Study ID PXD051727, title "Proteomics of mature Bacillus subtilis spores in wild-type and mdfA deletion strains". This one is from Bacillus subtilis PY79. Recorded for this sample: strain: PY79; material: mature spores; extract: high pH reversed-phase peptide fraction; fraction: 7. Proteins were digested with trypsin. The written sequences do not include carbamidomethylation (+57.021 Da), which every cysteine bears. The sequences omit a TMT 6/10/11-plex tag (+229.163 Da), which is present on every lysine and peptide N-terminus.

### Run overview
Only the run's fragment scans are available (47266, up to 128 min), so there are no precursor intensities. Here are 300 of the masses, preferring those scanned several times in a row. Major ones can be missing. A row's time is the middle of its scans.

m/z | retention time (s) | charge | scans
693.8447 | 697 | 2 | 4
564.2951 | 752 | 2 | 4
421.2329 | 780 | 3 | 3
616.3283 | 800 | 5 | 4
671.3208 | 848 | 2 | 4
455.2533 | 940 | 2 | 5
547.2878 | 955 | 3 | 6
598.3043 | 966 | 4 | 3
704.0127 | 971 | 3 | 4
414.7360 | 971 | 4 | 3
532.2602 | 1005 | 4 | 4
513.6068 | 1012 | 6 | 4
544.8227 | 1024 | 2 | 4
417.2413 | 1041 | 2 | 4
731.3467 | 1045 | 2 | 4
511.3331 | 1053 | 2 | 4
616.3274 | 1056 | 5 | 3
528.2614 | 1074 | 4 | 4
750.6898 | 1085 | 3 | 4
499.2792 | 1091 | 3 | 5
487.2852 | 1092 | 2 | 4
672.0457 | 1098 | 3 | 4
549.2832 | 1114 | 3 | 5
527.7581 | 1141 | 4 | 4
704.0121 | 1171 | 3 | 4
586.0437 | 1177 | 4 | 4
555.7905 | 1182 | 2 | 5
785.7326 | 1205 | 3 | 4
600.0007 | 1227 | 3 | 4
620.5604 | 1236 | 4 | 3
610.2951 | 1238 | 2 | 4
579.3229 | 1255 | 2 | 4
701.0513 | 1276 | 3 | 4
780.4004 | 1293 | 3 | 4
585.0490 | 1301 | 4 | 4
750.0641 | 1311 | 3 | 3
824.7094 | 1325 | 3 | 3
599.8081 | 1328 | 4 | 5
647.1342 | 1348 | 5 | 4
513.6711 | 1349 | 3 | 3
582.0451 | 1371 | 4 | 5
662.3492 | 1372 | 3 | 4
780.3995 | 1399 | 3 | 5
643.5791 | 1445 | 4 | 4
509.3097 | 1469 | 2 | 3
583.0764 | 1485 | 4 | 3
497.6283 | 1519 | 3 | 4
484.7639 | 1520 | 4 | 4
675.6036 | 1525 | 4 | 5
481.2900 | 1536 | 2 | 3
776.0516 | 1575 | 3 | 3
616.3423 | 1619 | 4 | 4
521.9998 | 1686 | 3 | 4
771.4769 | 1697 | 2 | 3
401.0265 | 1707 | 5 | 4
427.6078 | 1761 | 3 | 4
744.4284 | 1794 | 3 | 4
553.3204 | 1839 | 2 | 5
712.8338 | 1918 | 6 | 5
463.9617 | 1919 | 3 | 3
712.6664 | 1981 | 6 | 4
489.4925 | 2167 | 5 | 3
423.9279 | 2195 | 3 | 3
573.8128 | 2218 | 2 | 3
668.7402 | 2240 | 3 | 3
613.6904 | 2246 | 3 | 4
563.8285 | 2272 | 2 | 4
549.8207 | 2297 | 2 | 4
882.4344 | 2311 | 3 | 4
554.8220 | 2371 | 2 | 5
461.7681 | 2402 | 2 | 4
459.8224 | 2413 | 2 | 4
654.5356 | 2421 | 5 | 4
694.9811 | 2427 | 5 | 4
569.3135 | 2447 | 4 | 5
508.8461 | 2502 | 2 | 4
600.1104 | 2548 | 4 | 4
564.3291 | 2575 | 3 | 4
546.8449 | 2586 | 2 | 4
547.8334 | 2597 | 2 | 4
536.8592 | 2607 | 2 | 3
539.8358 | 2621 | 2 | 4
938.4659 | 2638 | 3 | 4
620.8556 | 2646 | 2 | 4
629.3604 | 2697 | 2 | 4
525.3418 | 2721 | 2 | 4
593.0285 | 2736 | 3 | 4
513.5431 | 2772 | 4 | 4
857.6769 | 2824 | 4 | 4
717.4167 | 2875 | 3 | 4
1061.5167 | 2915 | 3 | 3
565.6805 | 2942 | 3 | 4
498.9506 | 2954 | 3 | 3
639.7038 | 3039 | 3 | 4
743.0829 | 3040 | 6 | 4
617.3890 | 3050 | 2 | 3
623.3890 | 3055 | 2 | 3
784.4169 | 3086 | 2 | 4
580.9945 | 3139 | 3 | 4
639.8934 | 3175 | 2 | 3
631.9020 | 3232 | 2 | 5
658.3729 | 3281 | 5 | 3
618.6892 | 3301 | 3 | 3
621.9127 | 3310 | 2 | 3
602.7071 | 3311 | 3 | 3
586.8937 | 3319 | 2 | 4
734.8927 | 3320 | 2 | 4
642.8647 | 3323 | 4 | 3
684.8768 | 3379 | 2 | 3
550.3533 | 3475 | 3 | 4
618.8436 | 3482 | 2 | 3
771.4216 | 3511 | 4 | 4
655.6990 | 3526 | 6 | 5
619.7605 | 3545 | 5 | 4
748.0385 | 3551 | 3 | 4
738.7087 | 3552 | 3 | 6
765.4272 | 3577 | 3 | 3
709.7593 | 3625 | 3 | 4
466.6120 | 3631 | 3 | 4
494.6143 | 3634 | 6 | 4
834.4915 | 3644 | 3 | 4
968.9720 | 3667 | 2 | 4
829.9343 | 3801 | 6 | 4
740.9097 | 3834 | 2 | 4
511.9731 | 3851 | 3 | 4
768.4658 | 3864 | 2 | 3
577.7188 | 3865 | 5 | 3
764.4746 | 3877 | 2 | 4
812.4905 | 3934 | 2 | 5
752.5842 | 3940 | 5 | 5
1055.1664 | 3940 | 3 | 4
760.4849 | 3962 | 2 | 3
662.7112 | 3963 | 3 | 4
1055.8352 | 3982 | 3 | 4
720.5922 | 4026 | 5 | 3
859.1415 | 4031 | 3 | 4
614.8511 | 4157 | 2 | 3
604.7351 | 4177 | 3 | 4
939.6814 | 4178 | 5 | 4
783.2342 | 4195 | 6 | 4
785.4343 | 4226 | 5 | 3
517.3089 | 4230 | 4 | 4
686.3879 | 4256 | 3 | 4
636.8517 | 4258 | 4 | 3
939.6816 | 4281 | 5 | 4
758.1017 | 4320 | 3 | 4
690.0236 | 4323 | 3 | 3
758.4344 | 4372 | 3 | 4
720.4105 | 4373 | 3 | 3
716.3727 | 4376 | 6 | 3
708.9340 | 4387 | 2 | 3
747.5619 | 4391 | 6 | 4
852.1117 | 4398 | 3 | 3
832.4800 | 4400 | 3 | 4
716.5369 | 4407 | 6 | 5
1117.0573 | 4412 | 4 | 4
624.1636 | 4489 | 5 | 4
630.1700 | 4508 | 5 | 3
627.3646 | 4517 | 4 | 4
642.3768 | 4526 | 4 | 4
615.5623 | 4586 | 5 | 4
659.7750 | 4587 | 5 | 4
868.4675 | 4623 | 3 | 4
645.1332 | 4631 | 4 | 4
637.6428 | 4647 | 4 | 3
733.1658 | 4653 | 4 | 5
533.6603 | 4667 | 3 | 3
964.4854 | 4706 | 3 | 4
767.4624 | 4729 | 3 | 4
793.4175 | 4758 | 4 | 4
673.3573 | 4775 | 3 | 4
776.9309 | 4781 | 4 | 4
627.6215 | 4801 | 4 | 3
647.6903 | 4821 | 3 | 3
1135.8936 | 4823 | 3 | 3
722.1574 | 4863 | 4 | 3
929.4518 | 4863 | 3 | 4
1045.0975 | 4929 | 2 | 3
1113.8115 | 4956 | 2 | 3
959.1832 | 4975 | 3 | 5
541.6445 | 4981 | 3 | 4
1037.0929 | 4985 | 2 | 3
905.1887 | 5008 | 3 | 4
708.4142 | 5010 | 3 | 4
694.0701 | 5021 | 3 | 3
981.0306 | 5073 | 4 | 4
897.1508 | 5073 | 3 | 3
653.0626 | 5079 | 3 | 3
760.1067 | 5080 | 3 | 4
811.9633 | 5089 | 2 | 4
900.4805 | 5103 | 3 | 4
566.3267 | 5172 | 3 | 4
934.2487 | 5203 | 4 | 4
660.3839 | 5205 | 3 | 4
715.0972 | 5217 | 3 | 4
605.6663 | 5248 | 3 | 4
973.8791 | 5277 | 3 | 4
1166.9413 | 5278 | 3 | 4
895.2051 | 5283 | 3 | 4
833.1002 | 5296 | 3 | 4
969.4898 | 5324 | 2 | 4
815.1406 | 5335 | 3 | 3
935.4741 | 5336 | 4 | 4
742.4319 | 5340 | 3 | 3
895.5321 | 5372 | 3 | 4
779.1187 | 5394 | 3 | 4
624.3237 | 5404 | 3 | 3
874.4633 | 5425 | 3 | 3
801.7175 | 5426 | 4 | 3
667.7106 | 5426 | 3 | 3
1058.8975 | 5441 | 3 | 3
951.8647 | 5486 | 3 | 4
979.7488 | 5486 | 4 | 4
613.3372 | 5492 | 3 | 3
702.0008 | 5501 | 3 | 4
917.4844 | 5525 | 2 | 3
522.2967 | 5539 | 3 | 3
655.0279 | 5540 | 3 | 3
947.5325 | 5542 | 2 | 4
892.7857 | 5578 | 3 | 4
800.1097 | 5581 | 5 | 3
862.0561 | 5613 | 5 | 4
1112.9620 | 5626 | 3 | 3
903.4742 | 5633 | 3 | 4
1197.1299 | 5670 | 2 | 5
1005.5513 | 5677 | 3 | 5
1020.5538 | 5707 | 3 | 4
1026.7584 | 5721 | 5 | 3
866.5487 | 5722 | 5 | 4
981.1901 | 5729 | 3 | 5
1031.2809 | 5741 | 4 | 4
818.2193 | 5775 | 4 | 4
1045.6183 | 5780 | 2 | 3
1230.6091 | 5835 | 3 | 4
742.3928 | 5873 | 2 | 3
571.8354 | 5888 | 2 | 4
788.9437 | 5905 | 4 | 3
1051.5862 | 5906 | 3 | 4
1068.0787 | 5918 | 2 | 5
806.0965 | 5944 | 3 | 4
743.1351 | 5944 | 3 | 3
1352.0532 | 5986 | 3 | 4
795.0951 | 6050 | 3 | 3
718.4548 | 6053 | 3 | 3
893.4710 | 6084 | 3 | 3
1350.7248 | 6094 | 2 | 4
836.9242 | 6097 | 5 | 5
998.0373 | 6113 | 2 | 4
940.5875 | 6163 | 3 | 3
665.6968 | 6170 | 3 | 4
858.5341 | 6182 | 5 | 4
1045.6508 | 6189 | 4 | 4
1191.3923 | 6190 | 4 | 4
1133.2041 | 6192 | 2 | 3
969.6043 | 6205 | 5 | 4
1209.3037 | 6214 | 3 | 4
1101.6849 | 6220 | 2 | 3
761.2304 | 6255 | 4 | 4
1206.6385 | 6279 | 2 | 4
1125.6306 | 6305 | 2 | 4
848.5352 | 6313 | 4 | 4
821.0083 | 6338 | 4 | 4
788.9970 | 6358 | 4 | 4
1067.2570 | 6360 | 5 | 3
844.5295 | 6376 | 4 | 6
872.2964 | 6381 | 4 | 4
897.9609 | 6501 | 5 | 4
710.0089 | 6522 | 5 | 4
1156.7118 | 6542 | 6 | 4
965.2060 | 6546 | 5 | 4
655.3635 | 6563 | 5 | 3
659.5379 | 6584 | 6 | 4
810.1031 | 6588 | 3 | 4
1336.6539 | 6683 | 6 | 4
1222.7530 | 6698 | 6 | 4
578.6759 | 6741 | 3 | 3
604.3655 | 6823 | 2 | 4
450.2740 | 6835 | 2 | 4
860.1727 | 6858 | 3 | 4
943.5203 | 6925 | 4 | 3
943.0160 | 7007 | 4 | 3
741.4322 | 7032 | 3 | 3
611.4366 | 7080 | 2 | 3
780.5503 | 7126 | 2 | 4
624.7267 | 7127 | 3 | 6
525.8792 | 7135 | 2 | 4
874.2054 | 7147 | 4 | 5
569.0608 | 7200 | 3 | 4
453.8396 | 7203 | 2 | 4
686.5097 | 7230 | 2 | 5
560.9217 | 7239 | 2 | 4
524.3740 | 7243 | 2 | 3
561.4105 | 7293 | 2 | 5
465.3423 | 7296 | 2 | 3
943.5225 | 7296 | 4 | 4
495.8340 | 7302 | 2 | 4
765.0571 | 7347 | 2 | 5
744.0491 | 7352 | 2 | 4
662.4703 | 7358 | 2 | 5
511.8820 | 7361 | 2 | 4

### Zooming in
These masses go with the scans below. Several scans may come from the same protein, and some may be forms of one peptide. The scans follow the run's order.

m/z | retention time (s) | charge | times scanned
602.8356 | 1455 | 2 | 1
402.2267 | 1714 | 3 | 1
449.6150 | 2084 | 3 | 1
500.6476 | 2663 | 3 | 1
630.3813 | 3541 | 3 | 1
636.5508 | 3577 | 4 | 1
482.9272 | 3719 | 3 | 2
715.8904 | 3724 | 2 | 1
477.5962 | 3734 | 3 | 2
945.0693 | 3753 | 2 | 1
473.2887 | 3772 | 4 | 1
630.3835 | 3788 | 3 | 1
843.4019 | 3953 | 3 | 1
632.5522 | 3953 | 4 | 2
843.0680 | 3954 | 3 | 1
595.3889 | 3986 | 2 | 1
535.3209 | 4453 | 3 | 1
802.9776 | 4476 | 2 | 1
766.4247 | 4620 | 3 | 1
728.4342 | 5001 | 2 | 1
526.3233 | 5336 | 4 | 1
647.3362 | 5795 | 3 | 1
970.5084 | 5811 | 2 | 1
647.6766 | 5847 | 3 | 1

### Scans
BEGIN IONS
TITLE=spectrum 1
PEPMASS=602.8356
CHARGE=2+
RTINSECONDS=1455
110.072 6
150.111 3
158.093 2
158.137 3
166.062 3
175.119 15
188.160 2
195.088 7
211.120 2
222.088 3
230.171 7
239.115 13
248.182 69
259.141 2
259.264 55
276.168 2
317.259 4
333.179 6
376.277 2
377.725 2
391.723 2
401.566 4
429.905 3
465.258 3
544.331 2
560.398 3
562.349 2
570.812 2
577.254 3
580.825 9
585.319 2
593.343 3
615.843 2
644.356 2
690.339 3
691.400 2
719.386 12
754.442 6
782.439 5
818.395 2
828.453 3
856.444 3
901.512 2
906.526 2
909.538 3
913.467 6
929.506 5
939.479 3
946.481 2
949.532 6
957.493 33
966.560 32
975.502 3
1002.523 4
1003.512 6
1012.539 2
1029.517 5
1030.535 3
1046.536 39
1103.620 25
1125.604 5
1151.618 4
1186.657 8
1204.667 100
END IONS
Proposed sequence: THGSGLFTR
Confidence: probable
Peak identities: 175.119 = y1, 276.168 = y2, 593.343 = y5, 782.439 = b6, 391.723 = b6++, 929.506 = b7, 465.258 = b7++, 158.093 = y1-NH3, 259.141 = y2-NH3, 719.386 = y7-H2O, 856.444 = y8-H2O, 1012.539 = b8-H2O, 754.442 = a6, 901.512 = a7, 1204.667 = precursor, 110.072 = imm H, 230.171 = cleaved tag

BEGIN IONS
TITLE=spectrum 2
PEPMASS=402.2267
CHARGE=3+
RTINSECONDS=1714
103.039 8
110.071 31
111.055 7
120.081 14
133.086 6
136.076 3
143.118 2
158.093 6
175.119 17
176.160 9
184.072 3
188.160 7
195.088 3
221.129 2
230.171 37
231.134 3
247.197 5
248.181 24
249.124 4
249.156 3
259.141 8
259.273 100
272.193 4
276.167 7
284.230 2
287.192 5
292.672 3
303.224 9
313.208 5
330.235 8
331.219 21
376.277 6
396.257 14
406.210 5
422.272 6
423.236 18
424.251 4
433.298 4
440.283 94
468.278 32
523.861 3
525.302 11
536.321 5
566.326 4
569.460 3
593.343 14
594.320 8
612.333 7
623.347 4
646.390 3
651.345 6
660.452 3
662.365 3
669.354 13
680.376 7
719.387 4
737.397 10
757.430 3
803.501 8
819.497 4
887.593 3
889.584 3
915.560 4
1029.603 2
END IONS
Same neutral mass as scan 1, in a different charge state, but 4 min later. Shared peaks include scan 1's y1, y2 and y5.
Proposed sequence: THGSGLFTR
Confidence: confident
Peak identities: 175.119 = y1, 276.167 = y2, 423.236 = y3, 536.321 = y4, 593.343 = y5, 680.376 = y6, 737.397 = y7, 331.219 = b1, 468.278 = b2, 525.302 = b3, 612.333 = b4, 669.354 = b5, 158.093 = y1-NH3, 259.141 = y2-NH3, 406.210 = y3-NH3, 662.365 = y6-H2O, 719.387 = y7-H2O, 594.320 = b4-H2O, 651.345 = b5-H2O, 303.224 = a1, 440.283 = a2, 195.088 = internal HG, 221.129 = internal FT-CO, 249.124 = internal FT, 110.071 = imm H, 120.081 = imm F, 230.171 = cleaved tag

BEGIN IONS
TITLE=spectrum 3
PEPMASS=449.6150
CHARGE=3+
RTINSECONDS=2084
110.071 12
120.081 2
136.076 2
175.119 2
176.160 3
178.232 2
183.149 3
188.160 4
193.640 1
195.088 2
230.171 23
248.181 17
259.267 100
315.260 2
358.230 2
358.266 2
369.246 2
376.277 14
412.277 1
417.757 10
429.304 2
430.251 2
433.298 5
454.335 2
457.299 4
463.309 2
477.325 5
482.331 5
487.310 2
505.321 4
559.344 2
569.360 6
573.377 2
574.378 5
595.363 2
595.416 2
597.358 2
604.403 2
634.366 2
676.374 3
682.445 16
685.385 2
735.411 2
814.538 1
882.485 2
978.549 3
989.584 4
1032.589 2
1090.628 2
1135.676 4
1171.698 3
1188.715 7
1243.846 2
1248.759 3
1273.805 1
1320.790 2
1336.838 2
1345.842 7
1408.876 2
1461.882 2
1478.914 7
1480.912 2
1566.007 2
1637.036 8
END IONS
Proposed sequence: RLITEEK
Confidence: probable
Peak identities: 376.277 = y1, 505.321 = y2, 634.366 = y3, 735.411 = y4, 193.640 = b1++, 358.266 = y1-H2O, 487.310 = y2-H2O, 482.331 = b2-NH3, 595.416 = b3-NH3, 230.171 = cleaved tag

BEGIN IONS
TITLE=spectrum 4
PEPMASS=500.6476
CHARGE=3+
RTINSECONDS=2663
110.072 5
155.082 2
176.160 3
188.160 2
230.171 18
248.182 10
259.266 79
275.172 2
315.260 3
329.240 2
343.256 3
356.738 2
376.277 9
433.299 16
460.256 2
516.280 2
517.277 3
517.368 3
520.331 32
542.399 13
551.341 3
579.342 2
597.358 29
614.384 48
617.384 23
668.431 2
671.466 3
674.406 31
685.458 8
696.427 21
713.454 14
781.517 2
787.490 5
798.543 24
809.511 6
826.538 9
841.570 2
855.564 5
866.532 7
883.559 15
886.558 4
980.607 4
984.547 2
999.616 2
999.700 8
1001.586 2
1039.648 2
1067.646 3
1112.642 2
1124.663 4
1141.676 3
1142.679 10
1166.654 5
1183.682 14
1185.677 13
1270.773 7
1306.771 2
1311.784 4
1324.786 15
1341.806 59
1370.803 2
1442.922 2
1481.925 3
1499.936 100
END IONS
Proposed sequence: IRDVIGPSGK
Confidence: confident
Peak identities: 376.277 = y1, 433.299 = y2, 520.331 = y3, 617.384 = y4, 674.406 = y5, 787.490 = y6, 886.558 = y7, 1001.586 = y8, 343.256 = b1, 614.384 = b3, 713.454 = b4, 826.538 = b5, 883.559 = b6, 980.607 = b7, 1067.646 = b8, 1124.663 = b9, 597.358 = b3-NH3, 696.427 = b4-NH3, 809.511 = b5-NH3, 866.532 = b6-NH3, 315.260 = a1, 685.458 = a4, 798.543 = a5, 855.564 = a6, 1039.648 = a8, 1499.936 = precursor, 230.171 = cleaved tag

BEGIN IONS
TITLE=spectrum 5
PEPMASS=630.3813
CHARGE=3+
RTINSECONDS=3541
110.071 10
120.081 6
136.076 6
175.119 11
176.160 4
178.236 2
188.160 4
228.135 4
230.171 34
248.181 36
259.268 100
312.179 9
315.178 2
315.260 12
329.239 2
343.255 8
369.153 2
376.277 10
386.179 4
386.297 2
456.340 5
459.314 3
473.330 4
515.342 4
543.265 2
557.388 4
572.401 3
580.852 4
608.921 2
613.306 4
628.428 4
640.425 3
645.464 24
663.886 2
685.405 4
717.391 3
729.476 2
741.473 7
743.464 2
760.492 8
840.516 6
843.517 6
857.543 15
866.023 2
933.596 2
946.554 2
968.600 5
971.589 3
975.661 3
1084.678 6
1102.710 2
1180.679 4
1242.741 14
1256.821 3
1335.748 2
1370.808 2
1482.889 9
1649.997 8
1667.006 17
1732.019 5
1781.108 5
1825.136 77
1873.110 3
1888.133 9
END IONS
Proposed sequence: ILTM[Oxidation]TINPDKIR
Confidence: confident
Peak identities: 175.119 = y1, 645.464 = y3, 760.492 = y4, 857.543 = y5, 971.589 = y6, 1084.678 = y7, 343.255 = b1, 456.340 = b2, 557.388 = b3, 743.464 = y4-NH3, 840.516 = y5-NH3, 1482.889 = y11-CH4SO, 640.425 = b4-CH4SO, 741.473 = b5-CH4SO, 968.600 = b7-CH4SO, 1180.679 = b9-CH4SO, 315.260 = a1, 230.171 = cleaved tag

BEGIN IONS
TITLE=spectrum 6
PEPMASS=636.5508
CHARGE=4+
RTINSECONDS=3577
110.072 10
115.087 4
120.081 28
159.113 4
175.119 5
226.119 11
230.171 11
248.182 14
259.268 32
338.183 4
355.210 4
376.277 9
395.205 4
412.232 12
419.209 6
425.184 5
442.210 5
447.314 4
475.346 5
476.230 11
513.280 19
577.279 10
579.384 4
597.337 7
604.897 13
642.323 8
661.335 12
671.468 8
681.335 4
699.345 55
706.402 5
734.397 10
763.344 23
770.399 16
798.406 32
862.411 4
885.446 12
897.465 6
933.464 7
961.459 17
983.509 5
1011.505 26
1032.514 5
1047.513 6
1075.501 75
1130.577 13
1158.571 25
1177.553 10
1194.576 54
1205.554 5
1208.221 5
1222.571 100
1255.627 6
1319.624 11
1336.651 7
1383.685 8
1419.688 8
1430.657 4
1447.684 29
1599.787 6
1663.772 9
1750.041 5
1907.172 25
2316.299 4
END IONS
Proposed sequence: FM[Oxidation]HHYNFPQFSVGETGPM[Oxidation]R
Confidence: confident
Peak identities: 175.119 = y1, 419.209 = y3, 476.230 = y4, 577.279 = y5, 763.344 = y7, 862.411 = y8, 661.335 = b3, 961.459 = b5, 1075.501 = b6, 1222.571 = b7, 1319.624 = b8, 1447.684 = b9, 355.210 = y3-CH4SO, 412.232 = y4-CH4SO, 513.280 = y5-CH4SO, 642.323 = y6-CH4SO, 699.345 = y7-CH4SO, 885.446 = y9-CH4SO, 1032.514 = y10-CH4SO, 597.337 = b3-CH4SO, 734.397 = b4-CH4SO, 897.465 = b5-CH4SO, 1011.505 = b6-CH4SO, 1158.571 = b7-CH4SO, 1205.554 = b7-NH3, 1255.627 = b8-CH4SO, 1383.685 = b9-CH4SO, 1430.657 = b9-NH3, 1663.772 = b11-H2O, 933.464 = a5, 1047.513 = a6, 1194.576 = a7, 1419.688 = a9, 226.119 = internal PQ, 425.184 = internal YNF, 110.072 = imm H, 120.081 = imm F, 230.171 = cleaved tag

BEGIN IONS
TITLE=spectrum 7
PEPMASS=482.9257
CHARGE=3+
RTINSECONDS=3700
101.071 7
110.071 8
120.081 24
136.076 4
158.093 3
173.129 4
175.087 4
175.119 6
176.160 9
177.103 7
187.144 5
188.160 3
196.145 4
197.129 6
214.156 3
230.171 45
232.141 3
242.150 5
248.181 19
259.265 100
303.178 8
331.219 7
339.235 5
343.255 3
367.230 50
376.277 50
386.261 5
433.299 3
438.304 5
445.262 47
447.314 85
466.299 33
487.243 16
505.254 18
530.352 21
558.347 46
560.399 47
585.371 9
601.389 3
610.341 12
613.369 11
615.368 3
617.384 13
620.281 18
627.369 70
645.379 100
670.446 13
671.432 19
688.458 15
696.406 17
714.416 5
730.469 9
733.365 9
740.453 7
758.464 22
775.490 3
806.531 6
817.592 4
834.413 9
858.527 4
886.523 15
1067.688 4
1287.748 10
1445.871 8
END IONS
Proposed sequence: HVFTIDW[Oxidation]AGR
Confidence: probable
Peak identities: 175.119 = y1, 232.141 = y2, 303.178 = y3, 505.254 = y4, 620.281 = y5, 733.365 = y6, 834.413 = y7, 367.230 = b1, 466.299 = b2, 613.369 = b3, 714.416 = b4, 158.093 = y1-NH3, 487.243 = y4-H2O, 696.406 = b4-H2O, 339.235 = a1, 438.304 = a2, 585.371 = a3, 110.071 = imm H, 120.081 = imm F, 230.171 = cleaved tag

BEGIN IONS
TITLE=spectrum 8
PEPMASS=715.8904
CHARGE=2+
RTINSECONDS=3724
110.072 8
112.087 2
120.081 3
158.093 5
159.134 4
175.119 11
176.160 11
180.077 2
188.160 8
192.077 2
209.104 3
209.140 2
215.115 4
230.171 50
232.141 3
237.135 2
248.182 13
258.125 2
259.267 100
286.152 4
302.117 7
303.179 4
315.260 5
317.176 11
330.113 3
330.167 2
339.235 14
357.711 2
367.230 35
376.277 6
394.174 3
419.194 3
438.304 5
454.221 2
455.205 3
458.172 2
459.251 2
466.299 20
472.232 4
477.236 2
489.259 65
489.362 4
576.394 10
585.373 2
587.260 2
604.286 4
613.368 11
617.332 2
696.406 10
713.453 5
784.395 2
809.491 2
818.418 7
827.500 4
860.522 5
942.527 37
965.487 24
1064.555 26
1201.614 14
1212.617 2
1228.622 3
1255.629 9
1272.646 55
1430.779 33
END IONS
Relative to scan 7, this peptide measures about 15.99 Da lighter. Recurring here: that scan's b1, b2, b3, y1, y2 and y3. Shifted by that mass: that scan's y4 to 489.259, y5 to 604.286, y7 to 818.418.
Proposed sequence: HVFTIDWAGR
Confidence: confident
Peak identities: 175.119 = y1, 232.141 = y2, 303.179 = y3, 489.259 = y4, 604.286 = y5, 818.418 = y7, 965.487 = y8, 1064.555 = y9, 367.230 = b1, 466.299 = b2, 613.368 = b3, 827.500 = b5, 942.527 = b6, 158.093 = y1-NH3, 215.115 = y2-NH3, 286.152 = y3-NH3, 472.232 = y4-NH3, 587.260 = y5-NH3, 696.406 = b4-H2O, 809.491 = b5-H2O, 339.235 = a1, 438.304 = a2, 585.373 = a3, 1430.779 = precursor, 258.125 = internal WA, 302.117 = internal DW, 330.167 = internal TID, 477.236 = internal FTID, 110.072 = imm H, 112.087 = imm R-NH3, 120.081 = imm F, 230.171 = cleaved tag

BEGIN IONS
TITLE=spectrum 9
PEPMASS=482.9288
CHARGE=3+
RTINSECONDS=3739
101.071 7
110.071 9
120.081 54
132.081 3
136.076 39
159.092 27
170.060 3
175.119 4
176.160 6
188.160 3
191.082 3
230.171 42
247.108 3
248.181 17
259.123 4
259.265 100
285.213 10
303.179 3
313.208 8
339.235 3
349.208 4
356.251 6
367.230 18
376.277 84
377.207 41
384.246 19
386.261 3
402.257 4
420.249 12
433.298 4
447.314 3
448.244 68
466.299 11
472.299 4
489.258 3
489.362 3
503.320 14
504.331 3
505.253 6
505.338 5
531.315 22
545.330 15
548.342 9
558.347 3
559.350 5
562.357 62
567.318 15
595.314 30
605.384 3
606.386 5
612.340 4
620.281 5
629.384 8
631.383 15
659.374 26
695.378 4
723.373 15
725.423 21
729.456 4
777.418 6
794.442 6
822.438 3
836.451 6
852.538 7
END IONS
Proposed sequence: HVFTIDW[Oxidation]AGR
Confidence: possible
Peak identities: 175.119 = y1, 303.179 = y3, 505.253 = y4, 620.281 = y5, 367.230 = b1, 466.299 = b2, 339.235 = a1, 110.071 = imm H, 120.081 = imm F, 159.092 = imm W, 230.171 = cleaved tag

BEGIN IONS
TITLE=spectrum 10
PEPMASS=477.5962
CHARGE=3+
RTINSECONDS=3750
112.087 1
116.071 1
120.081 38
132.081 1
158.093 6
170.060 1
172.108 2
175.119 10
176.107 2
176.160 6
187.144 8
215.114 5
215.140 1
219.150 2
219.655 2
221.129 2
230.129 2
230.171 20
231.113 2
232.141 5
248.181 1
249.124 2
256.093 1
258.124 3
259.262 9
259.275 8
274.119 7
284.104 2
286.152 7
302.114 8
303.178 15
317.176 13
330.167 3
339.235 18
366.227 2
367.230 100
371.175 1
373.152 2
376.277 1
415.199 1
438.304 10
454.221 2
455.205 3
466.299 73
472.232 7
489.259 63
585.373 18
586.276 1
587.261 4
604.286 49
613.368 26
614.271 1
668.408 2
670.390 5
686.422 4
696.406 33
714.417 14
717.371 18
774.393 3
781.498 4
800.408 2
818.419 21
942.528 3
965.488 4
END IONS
Same neutral mass as scan 8, in a different charge state and at about the same time. The peaks in common include scan 8's b6, y1, y2, y3, y4, y5, y7 and y8.
Proposed sequence: HVFTIDWAGR
Confidence: confident
Peak identities: 175.119 = y1, 232.141 = y2, 303.178 = y3, 489.259 = y4, 604.286 = y5, 717.371 = y6, 818.419 = y7, 965.488 = y8, 367.230 = b1, 466.299 = b2, 613.368 = b3, 714.417 = b4, 942.528 = b6, 158.093 = y1-NH3, 215.114 = y2-NH3, 286.152 = y3-NH3, 472.232 = y4-NH3, 586.276 = y5-H2O, 587.261 = y5-NH3, 800.408 = y7-H2O, 696.406 = b4-H2O, 339.235 = a1, 438.304 = a2, 585.373 = a3, 686.422 = a4, 187.144 = internal TI-CO, 215.140 = internal TI, 221.129 = internal FT-CO, 230.129 = internal WA-CO, 231.113 = internal FT-H2O, 249.124 = internal FT, 258.124 = internal WA, 274.119 = internal DW-CO, 302.114 = internal DW, 330.167 = internal TID, 373.152 = internal DWA, 415.199 = internal IDW, 112.087 = imm R-NH3, 120.081 = imm F, 230.171 = cleaved tag

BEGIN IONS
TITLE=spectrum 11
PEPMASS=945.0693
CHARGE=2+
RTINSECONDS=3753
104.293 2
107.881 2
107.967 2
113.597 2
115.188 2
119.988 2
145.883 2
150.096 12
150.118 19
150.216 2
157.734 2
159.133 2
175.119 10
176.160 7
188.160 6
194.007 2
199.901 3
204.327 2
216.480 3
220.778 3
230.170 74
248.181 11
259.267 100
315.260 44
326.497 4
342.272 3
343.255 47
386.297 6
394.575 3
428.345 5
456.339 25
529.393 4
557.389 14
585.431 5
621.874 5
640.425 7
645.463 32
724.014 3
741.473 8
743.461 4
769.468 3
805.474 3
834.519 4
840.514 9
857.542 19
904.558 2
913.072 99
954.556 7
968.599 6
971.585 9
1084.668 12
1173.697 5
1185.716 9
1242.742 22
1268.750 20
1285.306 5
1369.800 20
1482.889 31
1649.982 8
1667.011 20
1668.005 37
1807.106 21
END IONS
Same neutral mass as scan 5, at another charge, but 4 min later. The peaks in common include scan 5's b1, b2, b3, y1, y3, y5, y6 and y7.
Proposed sequence: ILTM[Oxidation]TINPDKIR
Confidence: confident
Peak identities: 175.119 = y1, 645.463 = y3, 857.542 = y5, 971.585 = y6, 1084.668 = y7, 1185.716 = y8, 343.255 = b1, 456.339 = b2, 557.389 = b3, 805.474 = b5, 743.461 = y4-NH3, 840.514 = y5-NH3, 954.556 = y6-NH3, 1268.750 = y9-CH4SO, 1369.800 = y10-CH4SO, 1482.889 = y11-CH4SO, 640.425 = b4-CH4SO, 741.473 = b5-CH4SO, 968.599 = b7-CH4SO, 315.260 = a1, 428.345 = a2, 529.393 = a3, 913.072 = precursor-CH4SO++, 230.170 = cleaved tag

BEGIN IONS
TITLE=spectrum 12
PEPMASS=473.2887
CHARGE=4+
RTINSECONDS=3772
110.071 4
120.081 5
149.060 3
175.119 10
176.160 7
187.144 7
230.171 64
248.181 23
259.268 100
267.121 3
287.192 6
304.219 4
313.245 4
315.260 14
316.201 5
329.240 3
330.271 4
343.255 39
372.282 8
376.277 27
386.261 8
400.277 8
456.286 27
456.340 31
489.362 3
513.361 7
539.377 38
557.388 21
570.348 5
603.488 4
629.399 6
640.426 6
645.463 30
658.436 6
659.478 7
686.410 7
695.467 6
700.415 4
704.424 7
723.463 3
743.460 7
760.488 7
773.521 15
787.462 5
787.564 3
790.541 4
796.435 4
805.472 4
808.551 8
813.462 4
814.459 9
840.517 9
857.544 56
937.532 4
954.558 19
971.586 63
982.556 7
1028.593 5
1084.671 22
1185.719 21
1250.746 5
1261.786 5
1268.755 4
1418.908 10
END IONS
Proposed sequence: ILTM[Oxidation]TINPDKIR picked at isotope +1
Confidence: confident
Peak identities: 175.119 = y1, 645.463 = y3, 760.488 = y4, 857.544 = y5, 971.586 = y6, 1084.671 = y7, 1185.719 = y8, 343.255 = b1, 456.340 = b2, 557.388 = b3, 704.424 = b4, 805.472 = b5, 743.460 = y4-NH3, 840.517 = y5-NH3, 954.558 = y6-NH3, 1268.755 = y9-CH4SO, 539.377 = b3-H2O, 640.426 = b4-CH4SO, 686.410 = b4-H2O, 787.462 = b5-H2O, 315.260 = a1, 570.348 = internal PDK, 230.171 = cleaved tag

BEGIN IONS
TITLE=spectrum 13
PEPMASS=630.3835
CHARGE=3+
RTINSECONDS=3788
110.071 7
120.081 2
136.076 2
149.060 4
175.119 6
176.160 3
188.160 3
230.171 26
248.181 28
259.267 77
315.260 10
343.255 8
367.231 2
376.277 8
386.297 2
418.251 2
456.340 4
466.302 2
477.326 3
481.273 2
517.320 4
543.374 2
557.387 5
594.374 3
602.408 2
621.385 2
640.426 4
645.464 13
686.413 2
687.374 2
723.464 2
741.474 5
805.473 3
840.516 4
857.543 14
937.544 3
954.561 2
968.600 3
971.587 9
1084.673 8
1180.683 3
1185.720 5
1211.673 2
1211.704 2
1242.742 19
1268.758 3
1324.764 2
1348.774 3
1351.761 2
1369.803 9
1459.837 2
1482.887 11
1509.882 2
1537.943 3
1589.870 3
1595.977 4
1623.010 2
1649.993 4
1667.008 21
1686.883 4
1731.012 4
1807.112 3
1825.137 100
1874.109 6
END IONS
Same neutral mass as scan 11, at another charge. Shared peaks include that scan's b3, b5, y1, y3, y5, y6, y7 and y8.
Proposed sequence: ILTM[Oxidation]TINPDKIR
Confidence: confident
Peak identities: 175.119 = y1, 645.464 = y3, 857.543 = y5, 971.587 = y6, 1084.673 = y7, 1185.720 = y8, 343.255 = b1, 456.340 = b2, 557.387 = b3, 805.473 = b5, 840.516 = y5-NH3, 954.561 = y6-NH3, 1268.758 = y9-CH4SO, 1369.803 = y10-CH4SO, 1482.887 = y11-CH4SO, 640.426 = b4-CH4SO, 686.413 = b4-H2O, 741.474 = b5-CH4SO, 968.600 = b7-CH4SO, 1180.683 = b9-CH4SO, 1537.943 = b10-CH4SO, 315.260 = a1, 230.171 = cleaved tag

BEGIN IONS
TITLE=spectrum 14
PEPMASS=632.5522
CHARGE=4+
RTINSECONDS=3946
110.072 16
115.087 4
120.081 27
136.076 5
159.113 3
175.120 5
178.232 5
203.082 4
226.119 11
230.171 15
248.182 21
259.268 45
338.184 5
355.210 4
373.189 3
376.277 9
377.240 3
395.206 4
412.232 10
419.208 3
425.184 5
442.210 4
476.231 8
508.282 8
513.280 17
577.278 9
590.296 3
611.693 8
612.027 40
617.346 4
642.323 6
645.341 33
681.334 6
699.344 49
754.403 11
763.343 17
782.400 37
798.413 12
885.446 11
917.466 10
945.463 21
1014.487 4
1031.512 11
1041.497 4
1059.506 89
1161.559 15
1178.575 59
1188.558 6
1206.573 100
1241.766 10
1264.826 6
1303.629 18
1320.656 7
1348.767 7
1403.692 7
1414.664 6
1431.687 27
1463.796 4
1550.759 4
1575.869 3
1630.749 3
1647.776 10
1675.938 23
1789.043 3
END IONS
Against scan 6, the neutral mass is about 15.99 Da lighter. Shared peaks include that scan's y1, y3, y4, y5 and y7. Shifted by that mass: scan 6's b3 to 645.341, b5 to 945.463, b6 to 1059.506, b7 to 1206.573, b8 to 1303.629.
Proposed sequence: FMHHYNFPQFSVGETGPM[Oxidation]R
Confidence: confident
Peak identities: 175.120 = y1, 419.208 = y3, 476.231 = y4, 577.278 = y5, 763.343 = y7, 377.240 = b1, 508.282 = b2, 645.341 = b3, 782.400 = b4, 945.463 = b5, 1059.506 = b6, 1206.573 = b7, 1303.629 = b8, 1431.687 = b9, 355.210 = y3-CH4SO, 412.232 = y4-CH4SO, 513.280 = y5-CH4SO, 642.323 = y6-CH4SO, 699.344 = y7-CH4SO, 798.413 = y8-CH4SO, 885.446 = y9-CH4SO, 1041.497 = b6-H2O, 1188.558 = b7-H2O, 1414.664 = b9-NH3, 1647.776 = b11-H2O, 617.346 = a3, 754.403 = a4, 917.466 = a5, 1031.512 = a6, 1178.575 = a7, 1403.692 = a9, 226.119 = internal PQ, 373.189 = internal FPQ, 425.184 = internal YNF, 110.072 = imm H, 120.081 = imm F, 136.076 = imm Y, 230.171 = cleaved tag

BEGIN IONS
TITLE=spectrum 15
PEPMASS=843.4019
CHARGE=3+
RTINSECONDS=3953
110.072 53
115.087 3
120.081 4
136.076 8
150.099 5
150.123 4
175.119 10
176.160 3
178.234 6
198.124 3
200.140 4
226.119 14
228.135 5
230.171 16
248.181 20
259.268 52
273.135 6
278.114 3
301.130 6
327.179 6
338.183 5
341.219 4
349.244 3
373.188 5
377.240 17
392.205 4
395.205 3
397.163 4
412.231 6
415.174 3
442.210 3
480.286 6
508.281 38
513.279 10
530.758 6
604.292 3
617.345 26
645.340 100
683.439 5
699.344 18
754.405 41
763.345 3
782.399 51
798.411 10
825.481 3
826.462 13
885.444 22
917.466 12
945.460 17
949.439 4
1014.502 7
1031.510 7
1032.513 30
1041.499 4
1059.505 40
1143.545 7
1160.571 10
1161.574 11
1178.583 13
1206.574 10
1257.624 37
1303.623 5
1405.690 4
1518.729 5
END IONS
Proposed sequence: FMHHYNFPQFSVGETGPM[Oxidation]R picked at isotope +1
Confidence: probable
Peak identities: 175.119 = y1, 763.345 = y7, 949.439 = y9, 377.240 = b1, 508.281 = b2, 645.340 = b3, 782.399 = b4, 945.460 = b5, 1059.505 = b6, 1206.574 = b7, 1303.623 = b8, 412.231 = y4-CH4SO, 513.279 = y5-CH4SO, 699.344 = y7-CH4SO, 798.411 = y8-CH4SO, 885.444 = y9-CH4SO, 1032.513 = y10-CH4SO, 1160.571 = y11-CH4SO, 1257.624 = y12-CH4SO, 1518.729 = y14-CH4SO, 1041.499 = b6-H2O, 349.244 = a1, 480.286 = a2, 617.345 = a3, 754.405 = a4, 917.466 = a5, 1031.510 = a6, 1178.583 = a7, 198.124 = internal PQ-CO, 226.119 = internal PQ, 273.135 = internal HY-CO, 278.114 = internal YN, 301.130 = internal HY, 373.188 = internal FPQ, 415.174 = internal HYN, 110.072 = imm H, 120.081 = imm F, 136.076 = imm Y, 230.171 = cleaved tag, 1161.574 = y11-CH4SO 13C

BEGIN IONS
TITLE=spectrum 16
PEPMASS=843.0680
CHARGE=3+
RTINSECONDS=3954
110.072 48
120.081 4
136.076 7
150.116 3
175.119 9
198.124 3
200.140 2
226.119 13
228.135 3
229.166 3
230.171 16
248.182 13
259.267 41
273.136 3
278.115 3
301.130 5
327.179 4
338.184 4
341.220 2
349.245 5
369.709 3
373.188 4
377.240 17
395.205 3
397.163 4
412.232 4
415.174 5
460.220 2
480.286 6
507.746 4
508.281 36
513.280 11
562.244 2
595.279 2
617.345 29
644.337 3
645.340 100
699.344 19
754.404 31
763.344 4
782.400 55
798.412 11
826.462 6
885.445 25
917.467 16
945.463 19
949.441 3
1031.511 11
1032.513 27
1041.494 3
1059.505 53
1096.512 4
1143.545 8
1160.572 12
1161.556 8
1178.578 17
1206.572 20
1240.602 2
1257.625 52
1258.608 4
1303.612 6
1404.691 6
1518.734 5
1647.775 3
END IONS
Same neutral mass as scan 14, in a different charge state and at about the same time. The peaks in common include scan 14's b2, b3, b4, b5, b6, b7, y1 and y7.
Proposed sequence: FMHHYNFPQFSVGETGPM[Oxidation]R
Confidence: confident
Peak identities: 175.119 = y1, 763.344 = y7, 949.441 = y9, 1096.512 = y10, 377.240 = b1, 508.281 = b2, 645.340 = b3, 782.400 = b4, 945.463 = b5, 1059.505 = b6, 1206.572 = b7, 412.232 = y4-CH4SO, 513.280 = y5-CH4SO, 699.344 = y7-CH4SO, 798.412 = y8-CH4SO, 885.445 = y9-CH4SO, 1032.513 = y10-CH4SO, 1160.572 = y11-CH4SO, 1257.625 = y12-CH4SO, 1404.691 = y13-CH4SO, 1518.734 = y14-CH4SO, 1041.494 = b6-H2O, 595.279 = b7-NH3++, 1647.775 = b11-H2O, 349.245 = a1, 480.286 = a2, 617.345 = a3, 754.404 = a4, 917.467 = a5, 1031.511 = a6, 1178.578 = a7, 198.124 = internal PQ-CO, 226.119 = internal PQ, 273.136 = internal HY-CO, 278.115 = internal YN, 301.130 = internal HY, 373.188 = internal FPQ, 415.174 = internal HYN, 460.220 = internal PQFS, 562.244 = internal HYNF, 110.072 = imm H, 120.081 = imm F, 136.076 = imm Y, 230.171 = cleaved tag

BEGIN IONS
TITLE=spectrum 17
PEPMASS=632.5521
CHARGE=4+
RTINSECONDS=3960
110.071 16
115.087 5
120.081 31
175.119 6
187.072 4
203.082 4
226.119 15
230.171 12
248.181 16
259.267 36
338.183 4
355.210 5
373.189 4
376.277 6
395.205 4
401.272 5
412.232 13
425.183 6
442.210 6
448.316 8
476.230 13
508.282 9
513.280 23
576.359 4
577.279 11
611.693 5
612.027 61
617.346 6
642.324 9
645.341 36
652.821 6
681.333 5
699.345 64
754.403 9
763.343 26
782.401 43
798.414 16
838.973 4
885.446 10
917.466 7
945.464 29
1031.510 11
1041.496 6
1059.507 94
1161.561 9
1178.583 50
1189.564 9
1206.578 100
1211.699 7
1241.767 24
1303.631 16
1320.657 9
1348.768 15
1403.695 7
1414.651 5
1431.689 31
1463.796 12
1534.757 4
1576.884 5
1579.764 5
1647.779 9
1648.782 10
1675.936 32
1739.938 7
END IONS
Same precursor as scan 14 and at about the same time. The peaks in common include scan 14's b6, b7, b8, b9, y1, y4, y5 and y7.
Proposed sequence: FMHHYNFPQFSVGETGPM[Oxidation]R
Confidence: confident
Peak identities: 175.119 = y1, 476.230 = y4, 577.279 = y5, 763.343 = y7, 508.282 = b2, 645.341 = b3, 782.401 = b4, 945.464 = b5, 1059.507 = b6, 1206.578 = b7, 1303.631 = b8, 1431.689 = b9, 355.210 = y3-CH4SO, 412.232 = y4-CH4SO, 513.280 = y5-CH4SO, 642.324 = y6-CH4SO, 699.345 = y7-CH4SO, 798.414 = y8-CH4SO, 885.446 = y9-CH4SO, 1041.496 = b6-H2O, 1414.651 = b9-NH3, 1647.779 = b11-H2O, 617.346 = a3, 754.403 = a4, 917.466 = a5, 1031.510 = a6, 1178.583 = a7, 1403.695 = a9, 187.072 = internal GE, 226.119 = internal PQ, 373.189 = internal FPQ, 425.183 = internal YNF, 110.071 = imm H, 120.081 = imm F, 230.171 = cleaved tag, 1648.782 = b11-H2O 13C

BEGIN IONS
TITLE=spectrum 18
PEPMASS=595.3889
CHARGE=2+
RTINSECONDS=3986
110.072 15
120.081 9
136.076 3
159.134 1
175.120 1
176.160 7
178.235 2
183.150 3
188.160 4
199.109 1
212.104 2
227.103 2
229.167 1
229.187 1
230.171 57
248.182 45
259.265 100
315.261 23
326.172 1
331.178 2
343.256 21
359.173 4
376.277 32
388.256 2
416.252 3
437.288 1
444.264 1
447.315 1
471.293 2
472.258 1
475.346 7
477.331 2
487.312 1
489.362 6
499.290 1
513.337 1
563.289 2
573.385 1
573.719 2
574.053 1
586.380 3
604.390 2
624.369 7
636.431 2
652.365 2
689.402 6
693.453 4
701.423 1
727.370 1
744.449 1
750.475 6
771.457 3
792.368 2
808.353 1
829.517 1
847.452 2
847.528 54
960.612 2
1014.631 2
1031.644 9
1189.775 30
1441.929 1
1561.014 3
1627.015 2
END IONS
Proposed sequence: IPGGFIK
Confidence: confident
Peak identities: 376.277 = y1, 489.362 = y2, 636.431 = y3, 693.453 = y4, 750.475 = y5, 847.528 = y6, 343.256 = b1, 701.423 = b5, 315.261 = a1, 1189.775 = precursor, 212.104 = internal PGG, 359.173 = internal PGGF, 472.258 = internal PGGFI, 120.081 = imm F, 230.171 = cleaved tag

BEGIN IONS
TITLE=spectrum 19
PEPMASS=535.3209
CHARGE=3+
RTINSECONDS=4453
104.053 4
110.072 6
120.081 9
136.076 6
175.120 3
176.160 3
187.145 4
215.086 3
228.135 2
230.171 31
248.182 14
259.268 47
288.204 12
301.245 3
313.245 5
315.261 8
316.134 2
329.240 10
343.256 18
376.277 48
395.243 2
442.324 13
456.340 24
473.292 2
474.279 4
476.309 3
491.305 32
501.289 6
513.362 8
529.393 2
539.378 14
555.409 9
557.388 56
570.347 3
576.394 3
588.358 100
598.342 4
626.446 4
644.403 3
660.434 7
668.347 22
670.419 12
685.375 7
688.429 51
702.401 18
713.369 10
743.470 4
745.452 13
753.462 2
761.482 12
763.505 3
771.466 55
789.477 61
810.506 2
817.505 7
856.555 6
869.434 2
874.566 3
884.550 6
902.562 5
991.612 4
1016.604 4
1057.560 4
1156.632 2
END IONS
Against scan 5, this peptide measures about 285.18 Da lighter. Recurring here: that scan's b1, b2 and b3.
Proposed sequence: ILTMTINPDK
Confidence: confident
Peak identities: 376.277 = y1, 491.305 = y2, 588.358 = y3, 702.401 = y4, 343.256 = b1, 456.340 = b2, 557.388 = b3, 688.429 = b4, 789.477 = b5, 902.562 = b6, 1016.604 = b7, 473.292 = y2-H2O, 474.279 = y2-NH3, 570.347 = y3-H2O, 685.375 = y4-NH3, 539.378 = b3-H2O, 670.419 = b4-H2O, 771.466 = b5-H2O, 884.550 = b6-H2O, 315.261 = a1, 529.393 = a3, 660.434 = a4, 761.482 = a5, 874.566 = a6, 228.135 = internal IN, 104.053 = imm M, 230.171 = cleaved tag

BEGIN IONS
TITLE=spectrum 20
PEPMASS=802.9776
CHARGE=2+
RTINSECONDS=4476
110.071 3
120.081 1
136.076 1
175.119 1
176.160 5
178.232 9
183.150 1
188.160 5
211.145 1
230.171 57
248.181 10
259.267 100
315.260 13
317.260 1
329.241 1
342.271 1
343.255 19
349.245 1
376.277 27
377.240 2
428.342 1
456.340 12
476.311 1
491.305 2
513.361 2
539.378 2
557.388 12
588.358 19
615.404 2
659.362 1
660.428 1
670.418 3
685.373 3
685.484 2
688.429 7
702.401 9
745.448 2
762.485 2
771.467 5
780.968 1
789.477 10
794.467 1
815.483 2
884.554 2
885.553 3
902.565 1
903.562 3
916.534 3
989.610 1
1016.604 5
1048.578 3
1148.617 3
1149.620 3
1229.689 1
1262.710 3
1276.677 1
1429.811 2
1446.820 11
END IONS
Proposed sequence: ILTMTINPDK picked at isotope +1
Confidence: confident
Peak identities: 376.277 = y1, 491.305 = y2, 588.358 = y3, 702.401 = y4, 815.483 = y5, 916.534 = y6, 1148.617 = y8, 343.255 = b1, 456.340 = b2, 557.388 = b3, 688.429 = b4, 789.477 = b5, 902.565 = b6, 1016.604 = b7, 685.373 = y4-NH3, 539.378 = b3-H2O, 670.418 = b4-H2O, 771.467 = b5-H2O, 884.554 = b6-H2O, 315.260 = a1, 428.342 = a2, 230.171 = cleaved tag, 885.553 = b6-H2O 13C, 903.562 = b6 13C, 1149.620 = y8 13C

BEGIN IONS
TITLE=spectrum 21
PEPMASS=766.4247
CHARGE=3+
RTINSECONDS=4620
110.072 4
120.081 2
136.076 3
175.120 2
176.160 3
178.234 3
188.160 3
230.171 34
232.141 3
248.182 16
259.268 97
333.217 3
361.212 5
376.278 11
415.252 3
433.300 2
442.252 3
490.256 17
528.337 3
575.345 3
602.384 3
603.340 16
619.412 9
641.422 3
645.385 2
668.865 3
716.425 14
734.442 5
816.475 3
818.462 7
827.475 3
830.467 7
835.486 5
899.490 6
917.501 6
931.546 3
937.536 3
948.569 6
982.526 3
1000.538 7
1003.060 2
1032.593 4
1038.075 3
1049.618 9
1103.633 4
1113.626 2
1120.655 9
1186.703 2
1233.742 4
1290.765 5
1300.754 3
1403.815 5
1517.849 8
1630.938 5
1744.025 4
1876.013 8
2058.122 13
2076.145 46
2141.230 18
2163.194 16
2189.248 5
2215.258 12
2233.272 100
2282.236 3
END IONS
Proposed sequence: MEILNSM[Oxidation]LATLSESRK
Confidence: confident
Peak identities: 376.278 = y1, 619.412 = y3, 835.486 = y5, 948.569 = y6, 1049.618 = y7, 1120.655 = y8, 1233.742 = y9, 361.212 = b1, 490.256 = b2, 603.340 = b3, 716.425 = b4, 830.467 = b5, 917.501 = b6, 602.384 = y3-NH3, 818.462 = y5-NH3, 931.546 = y6-NH3, 1032.593 = y7-NH3, 1103.633 = y8-NH3, 1403.815 = y11-CH4SO, 1517.849 = y12-CH4SO, 1630.938 = y13-CH4SO, 1744.025 = y14-CH4SO, 899.490 = b6-H2O, 1000.538 = b7-CH4SO, 1113.626 = b8-CH4SO, 333.217 = a1, 575.345 = a3, 230.171 = cleaved tag
Likely also present: NAIIATGSRPIELPNFK/3 at m/z 767.12, with 415.252 = b2, 528.337 = b3, 641.422 = b4, 734.442 = y4, 1186.703 = y8

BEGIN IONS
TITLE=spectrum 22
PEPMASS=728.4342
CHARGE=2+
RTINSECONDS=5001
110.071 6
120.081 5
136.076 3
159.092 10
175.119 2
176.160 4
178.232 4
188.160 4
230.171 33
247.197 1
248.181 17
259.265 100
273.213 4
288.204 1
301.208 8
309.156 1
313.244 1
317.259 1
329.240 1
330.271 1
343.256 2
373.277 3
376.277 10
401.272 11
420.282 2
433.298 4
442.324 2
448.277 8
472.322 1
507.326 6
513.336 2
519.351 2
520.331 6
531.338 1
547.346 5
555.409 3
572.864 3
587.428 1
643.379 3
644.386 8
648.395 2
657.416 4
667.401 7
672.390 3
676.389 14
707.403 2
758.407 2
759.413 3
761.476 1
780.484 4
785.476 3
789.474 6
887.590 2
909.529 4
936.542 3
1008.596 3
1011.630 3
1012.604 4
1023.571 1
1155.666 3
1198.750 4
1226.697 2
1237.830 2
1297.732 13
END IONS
Proposed sequence: AFVEIFSGK
Confidence: confident
Peak identities: 376.277 = y1, 433.298 = y2, 520.331 = y3, 667.401 = y4, 780.484 = y5, 909.529 = y6, 1008.596 = y7, 1155.666 = y8, 301.208 = b1, 448.277 = b2, 547.346 = b3, 676.389 = b4, 789.474 = b5, 936.542 = b6, 1023.571 = b7, 273.213 = a1, 420.282 = a2, 519.351 = a3, 648.395 = a4, 761.476 = a5, 120.081 = imm F, 230.171 = cleaved tag

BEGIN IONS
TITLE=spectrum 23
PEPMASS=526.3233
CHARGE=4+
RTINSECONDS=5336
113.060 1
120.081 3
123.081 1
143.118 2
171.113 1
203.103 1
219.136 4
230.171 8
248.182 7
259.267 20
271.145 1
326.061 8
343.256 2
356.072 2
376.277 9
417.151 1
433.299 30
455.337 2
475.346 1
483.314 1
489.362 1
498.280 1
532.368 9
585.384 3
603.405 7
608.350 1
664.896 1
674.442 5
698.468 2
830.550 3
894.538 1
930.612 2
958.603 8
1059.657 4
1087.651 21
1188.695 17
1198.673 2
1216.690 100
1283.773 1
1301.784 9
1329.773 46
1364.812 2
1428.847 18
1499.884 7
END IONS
Proposed sequence: RLIAFQEEIVAAVGK
Confidence: confident
Peak identities: 376.277 = y1, 433.299 = y2, 532.368 = y3, 603.405 = y4, 674.442 = y5, 830.550 = b5, 958.603 = b6, 1087.651 = b7, 1216.690 = b8, 1329.773 = b9, 1428.847 = b10, 1499.884 = b11, 1198.673 = b8-H2O, 930.612 = a6, 1059.657 = a7, 1188.695 = a8, 1301.784 = a9, 143.118 = internal VA-CO, 171.113 = internal VA, 120.081 = imm F, 230.171 = cleaved tag

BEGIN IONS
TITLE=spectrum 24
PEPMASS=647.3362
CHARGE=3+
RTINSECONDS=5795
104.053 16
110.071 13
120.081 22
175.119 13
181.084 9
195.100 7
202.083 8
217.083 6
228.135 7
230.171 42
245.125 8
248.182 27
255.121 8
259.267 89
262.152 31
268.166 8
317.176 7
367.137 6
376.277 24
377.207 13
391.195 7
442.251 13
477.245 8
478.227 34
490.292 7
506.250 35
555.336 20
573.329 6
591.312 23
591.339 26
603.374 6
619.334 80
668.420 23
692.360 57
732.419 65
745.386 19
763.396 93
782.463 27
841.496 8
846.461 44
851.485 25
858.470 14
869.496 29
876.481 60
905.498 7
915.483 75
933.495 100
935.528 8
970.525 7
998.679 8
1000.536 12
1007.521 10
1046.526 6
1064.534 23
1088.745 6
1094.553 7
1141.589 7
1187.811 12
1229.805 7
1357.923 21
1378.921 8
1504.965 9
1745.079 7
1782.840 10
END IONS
Relative to scan 21, this peptide measures about 357.27 Da lighter. Shifted by that mass: that scan's y3 to 262.152 (y2 here), y5 to 478.227 (y4 here), y6 to 591.312 (y5 here), y7 to 692.360 (y6 here), y8 to 763.396 (y7 here).
Proposed sequence: M[Oxidation]EILNSMLATLSESR
Confidence: confident
Peak identities: 175.119 = y1, 262.152 = y2, 391.195 = y3, 478.227 = y4, 591.312 = y5, 692.360 = y6, 763.396 = y7, 876.481 = y8, 1007.521 = y9, 1094.553 = y10, 377.207 = b1, 506.250 = b2, 619.334 = b3, 732.419 = b4, 846.461 = b5, 933.495 = b6, 1064.534 = b7, 245.125 = y2-NH3, 745.386 = y7-H2O, 858.470 = y8-H2O, 442.251 = b2-CH4SO, 555.336 = b3-CH4SO, 668.420 = b4-CH4SO, 782.463 = b5-CH4SO, 869.496 = b6-CH4SO, 915.483 = b6-H2O, 1000.536 = b7-CH4SO, 1046.526 = b7-H2O, 591.339 = a3, 905.498 = a6, 202.083 = internal NS, 217.083 = internal SE, 228.135 = internal LN, 104.053 = imm M, 230.171 = cleaved tag

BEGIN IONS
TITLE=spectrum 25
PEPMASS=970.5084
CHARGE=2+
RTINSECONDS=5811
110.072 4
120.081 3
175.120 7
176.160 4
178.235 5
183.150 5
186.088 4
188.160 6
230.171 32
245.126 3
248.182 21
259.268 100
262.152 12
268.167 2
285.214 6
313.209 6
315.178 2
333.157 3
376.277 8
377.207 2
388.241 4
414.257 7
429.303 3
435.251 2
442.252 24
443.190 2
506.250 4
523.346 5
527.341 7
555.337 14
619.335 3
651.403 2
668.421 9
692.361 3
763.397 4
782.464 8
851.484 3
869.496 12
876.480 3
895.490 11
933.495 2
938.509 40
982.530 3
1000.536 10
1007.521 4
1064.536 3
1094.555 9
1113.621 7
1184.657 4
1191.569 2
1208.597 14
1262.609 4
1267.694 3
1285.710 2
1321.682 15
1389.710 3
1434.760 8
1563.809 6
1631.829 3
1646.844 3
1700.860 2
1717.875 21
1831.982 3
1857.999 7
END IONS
The same neutral mass as scan 24, in a different charge state and at about the same time. Shared peaks include scan 24's b7, y1, y2, y6, y7, y8, y9 and y10.
Proposed sequence: M[Oxidation]EILNSMLATLSESR
Confidence: confident
Peak identities: 175.120 = y1, 262.152 = y2, 692.361 = y6, 763.397 = y7, 876.480 = y8, 1007.521 = y9, 1094.555 = y10, 1208.597 = y11, 1321.682 = y12, 1434.760 = y13, 1563.809 = y14, 377.207 = b1, 506.250 = b2, 619.335 = b3, 933.495 = b6, 1064.536 = b7, 245.126 = y2-NH3, 1191.569 = y11-NH3, 442.252 = b2-CH4SO, 555.337 = b3-CH4SO, 668.421 = b4-CH4SO, 782.464 = b5-CH4SO, 869.496 = b6-CH4SO, 1000.536 = b7-CH4SO, 1113.621 = b8-CH4SO, 1184.657 = b9-CH4SO, 1285.710 = b10-CH4SO, 938.509 = precursor-CH4SO++, 230.171 = cleaved tag

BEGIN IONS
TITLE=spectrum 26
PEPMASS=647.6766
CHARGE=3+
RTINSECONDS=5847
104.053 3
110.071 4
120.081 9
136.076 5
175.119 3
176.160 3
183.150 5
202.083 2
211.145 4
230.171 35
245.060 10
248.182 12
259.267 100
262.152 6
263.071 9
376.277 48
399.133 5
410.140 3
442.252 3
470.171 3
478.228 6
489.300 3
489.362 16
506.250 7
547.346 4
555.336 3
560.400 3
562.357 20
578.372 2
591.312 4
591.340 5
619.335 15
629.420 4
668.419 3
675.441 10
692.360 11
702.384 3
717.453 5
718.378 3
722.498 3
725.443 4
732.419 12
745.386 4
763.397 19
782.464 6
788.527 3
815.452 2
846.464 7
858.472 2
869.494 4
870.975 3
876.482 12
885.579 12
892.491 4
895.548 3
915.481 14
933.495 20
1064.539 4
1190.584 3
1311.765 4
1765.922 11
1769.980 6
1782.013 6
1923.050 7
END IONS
Proposed sequence: M[Oxidation]EILNSMLATLSESR picked at isotope +1
Confidence: confident
Peak identities: 175.119 = y1, 262.152 = y2, 478.228 = y4, 591.312 = y5, 692.360 = y6, 763.397 = y7, 876.482 = y8, 506.250 = b2, 619.335 = b3, 732.419 = b4, 846.464 = b5, 933.495 = b6, 1064.539 = b7, 745.386 = y7-H2O, 858.472 = y8-H2O, 1190.584 = y11-H2O, 442.252 = b2-CH4SO, 555.336 = b3-CH4SO, 668.419 = b4-CH4SO, 782.464 = b5-CH4SO, 869.494 = b6-CH4SO, 915.481 = b6-H2O, 591.340 = a3, 104.053 = imm M, 230.171 = cleaved tag

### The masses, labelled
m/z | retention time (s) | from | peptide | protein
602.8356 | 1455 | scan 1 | THGSGLFTR | pnp
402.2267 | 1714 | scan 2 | THGSGLFTR | pnp
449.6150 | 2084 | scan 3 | RLITEEK | pnp
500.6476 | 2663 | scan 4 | IRDVIGPSGK | pnp
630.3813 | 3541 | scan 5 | ILTM[Oxidation]TINPDKIR | pnp
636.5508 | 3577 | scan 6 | FM[Oxidation]HHYNFPQFSVGETGPM[Oxidation]R | pnp
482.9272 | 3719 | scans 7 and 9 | HVFTIDW[Oxidation]AGR | pnp
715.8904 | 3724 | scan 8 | HVFTIDWAGR | pnp
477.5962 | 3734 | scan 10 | HVFTIDWAGR | pnp
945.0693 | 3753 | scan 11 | ILTM[Oxidation]TINPDKIR | pnp
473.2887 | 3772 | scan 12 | ILTM[Oxidation]TINPDKIR picked at isotope +1 | pnp
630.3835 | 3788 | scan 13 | ILTM[Oxidation]TINPDKIR | pnp
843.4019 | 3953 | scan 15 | FMHHYNFPQFSVGETGPM[Oxidation]R picked at isotope +1 | pnp
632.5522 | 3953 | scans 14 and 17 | FMHHYNFPQFSVGETGPM[Oxidation]R | pnp
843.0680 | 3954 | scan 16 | FMHHYNFPQFSVGETGPM[Oxidation]R | pnp
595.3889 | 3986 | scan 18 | IPGGFIK | pnp
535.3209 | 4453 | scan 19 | ILTMTINPDK | pnp
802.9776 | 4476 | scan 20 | ILTMTINPDK picked at isotope +1 | pnp
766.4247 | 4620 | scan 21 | MEILNSM[Oxidation]LATLSESRK | pnp
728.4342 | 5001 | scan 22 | AFVEIFSGK | pnp
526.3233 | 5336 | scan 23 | RLIAFQEEIVAAVGK | pnp
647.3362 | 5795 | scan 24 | M[Oxidation]EILNSMLATLSESR | pnp
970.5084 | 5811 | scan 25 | M[Oxidation]EILNSMLATLSESR | pnp
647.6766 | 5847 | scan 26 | M[Oxidation]EILNSMLATLSESR picked at isotope +1 | pnp

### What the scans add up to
- Scans 1, 2, 3, 4, 5, 6, 7, 8, 10, 11, 12, 13, 14, 15, 16, 17, 18, 19, 20, 21, 22, 23, 24, 25 and 26: 12 peptides of Polyribonucleotide nucleotidyltransferase (pnp, P50849). These scans cover residues 6-15, 73-79, 214-228, 308-314, 338-346, 377-395, 532-547, 556-575 and 638-646 of its 705 residues. Scan 9 may belong here too.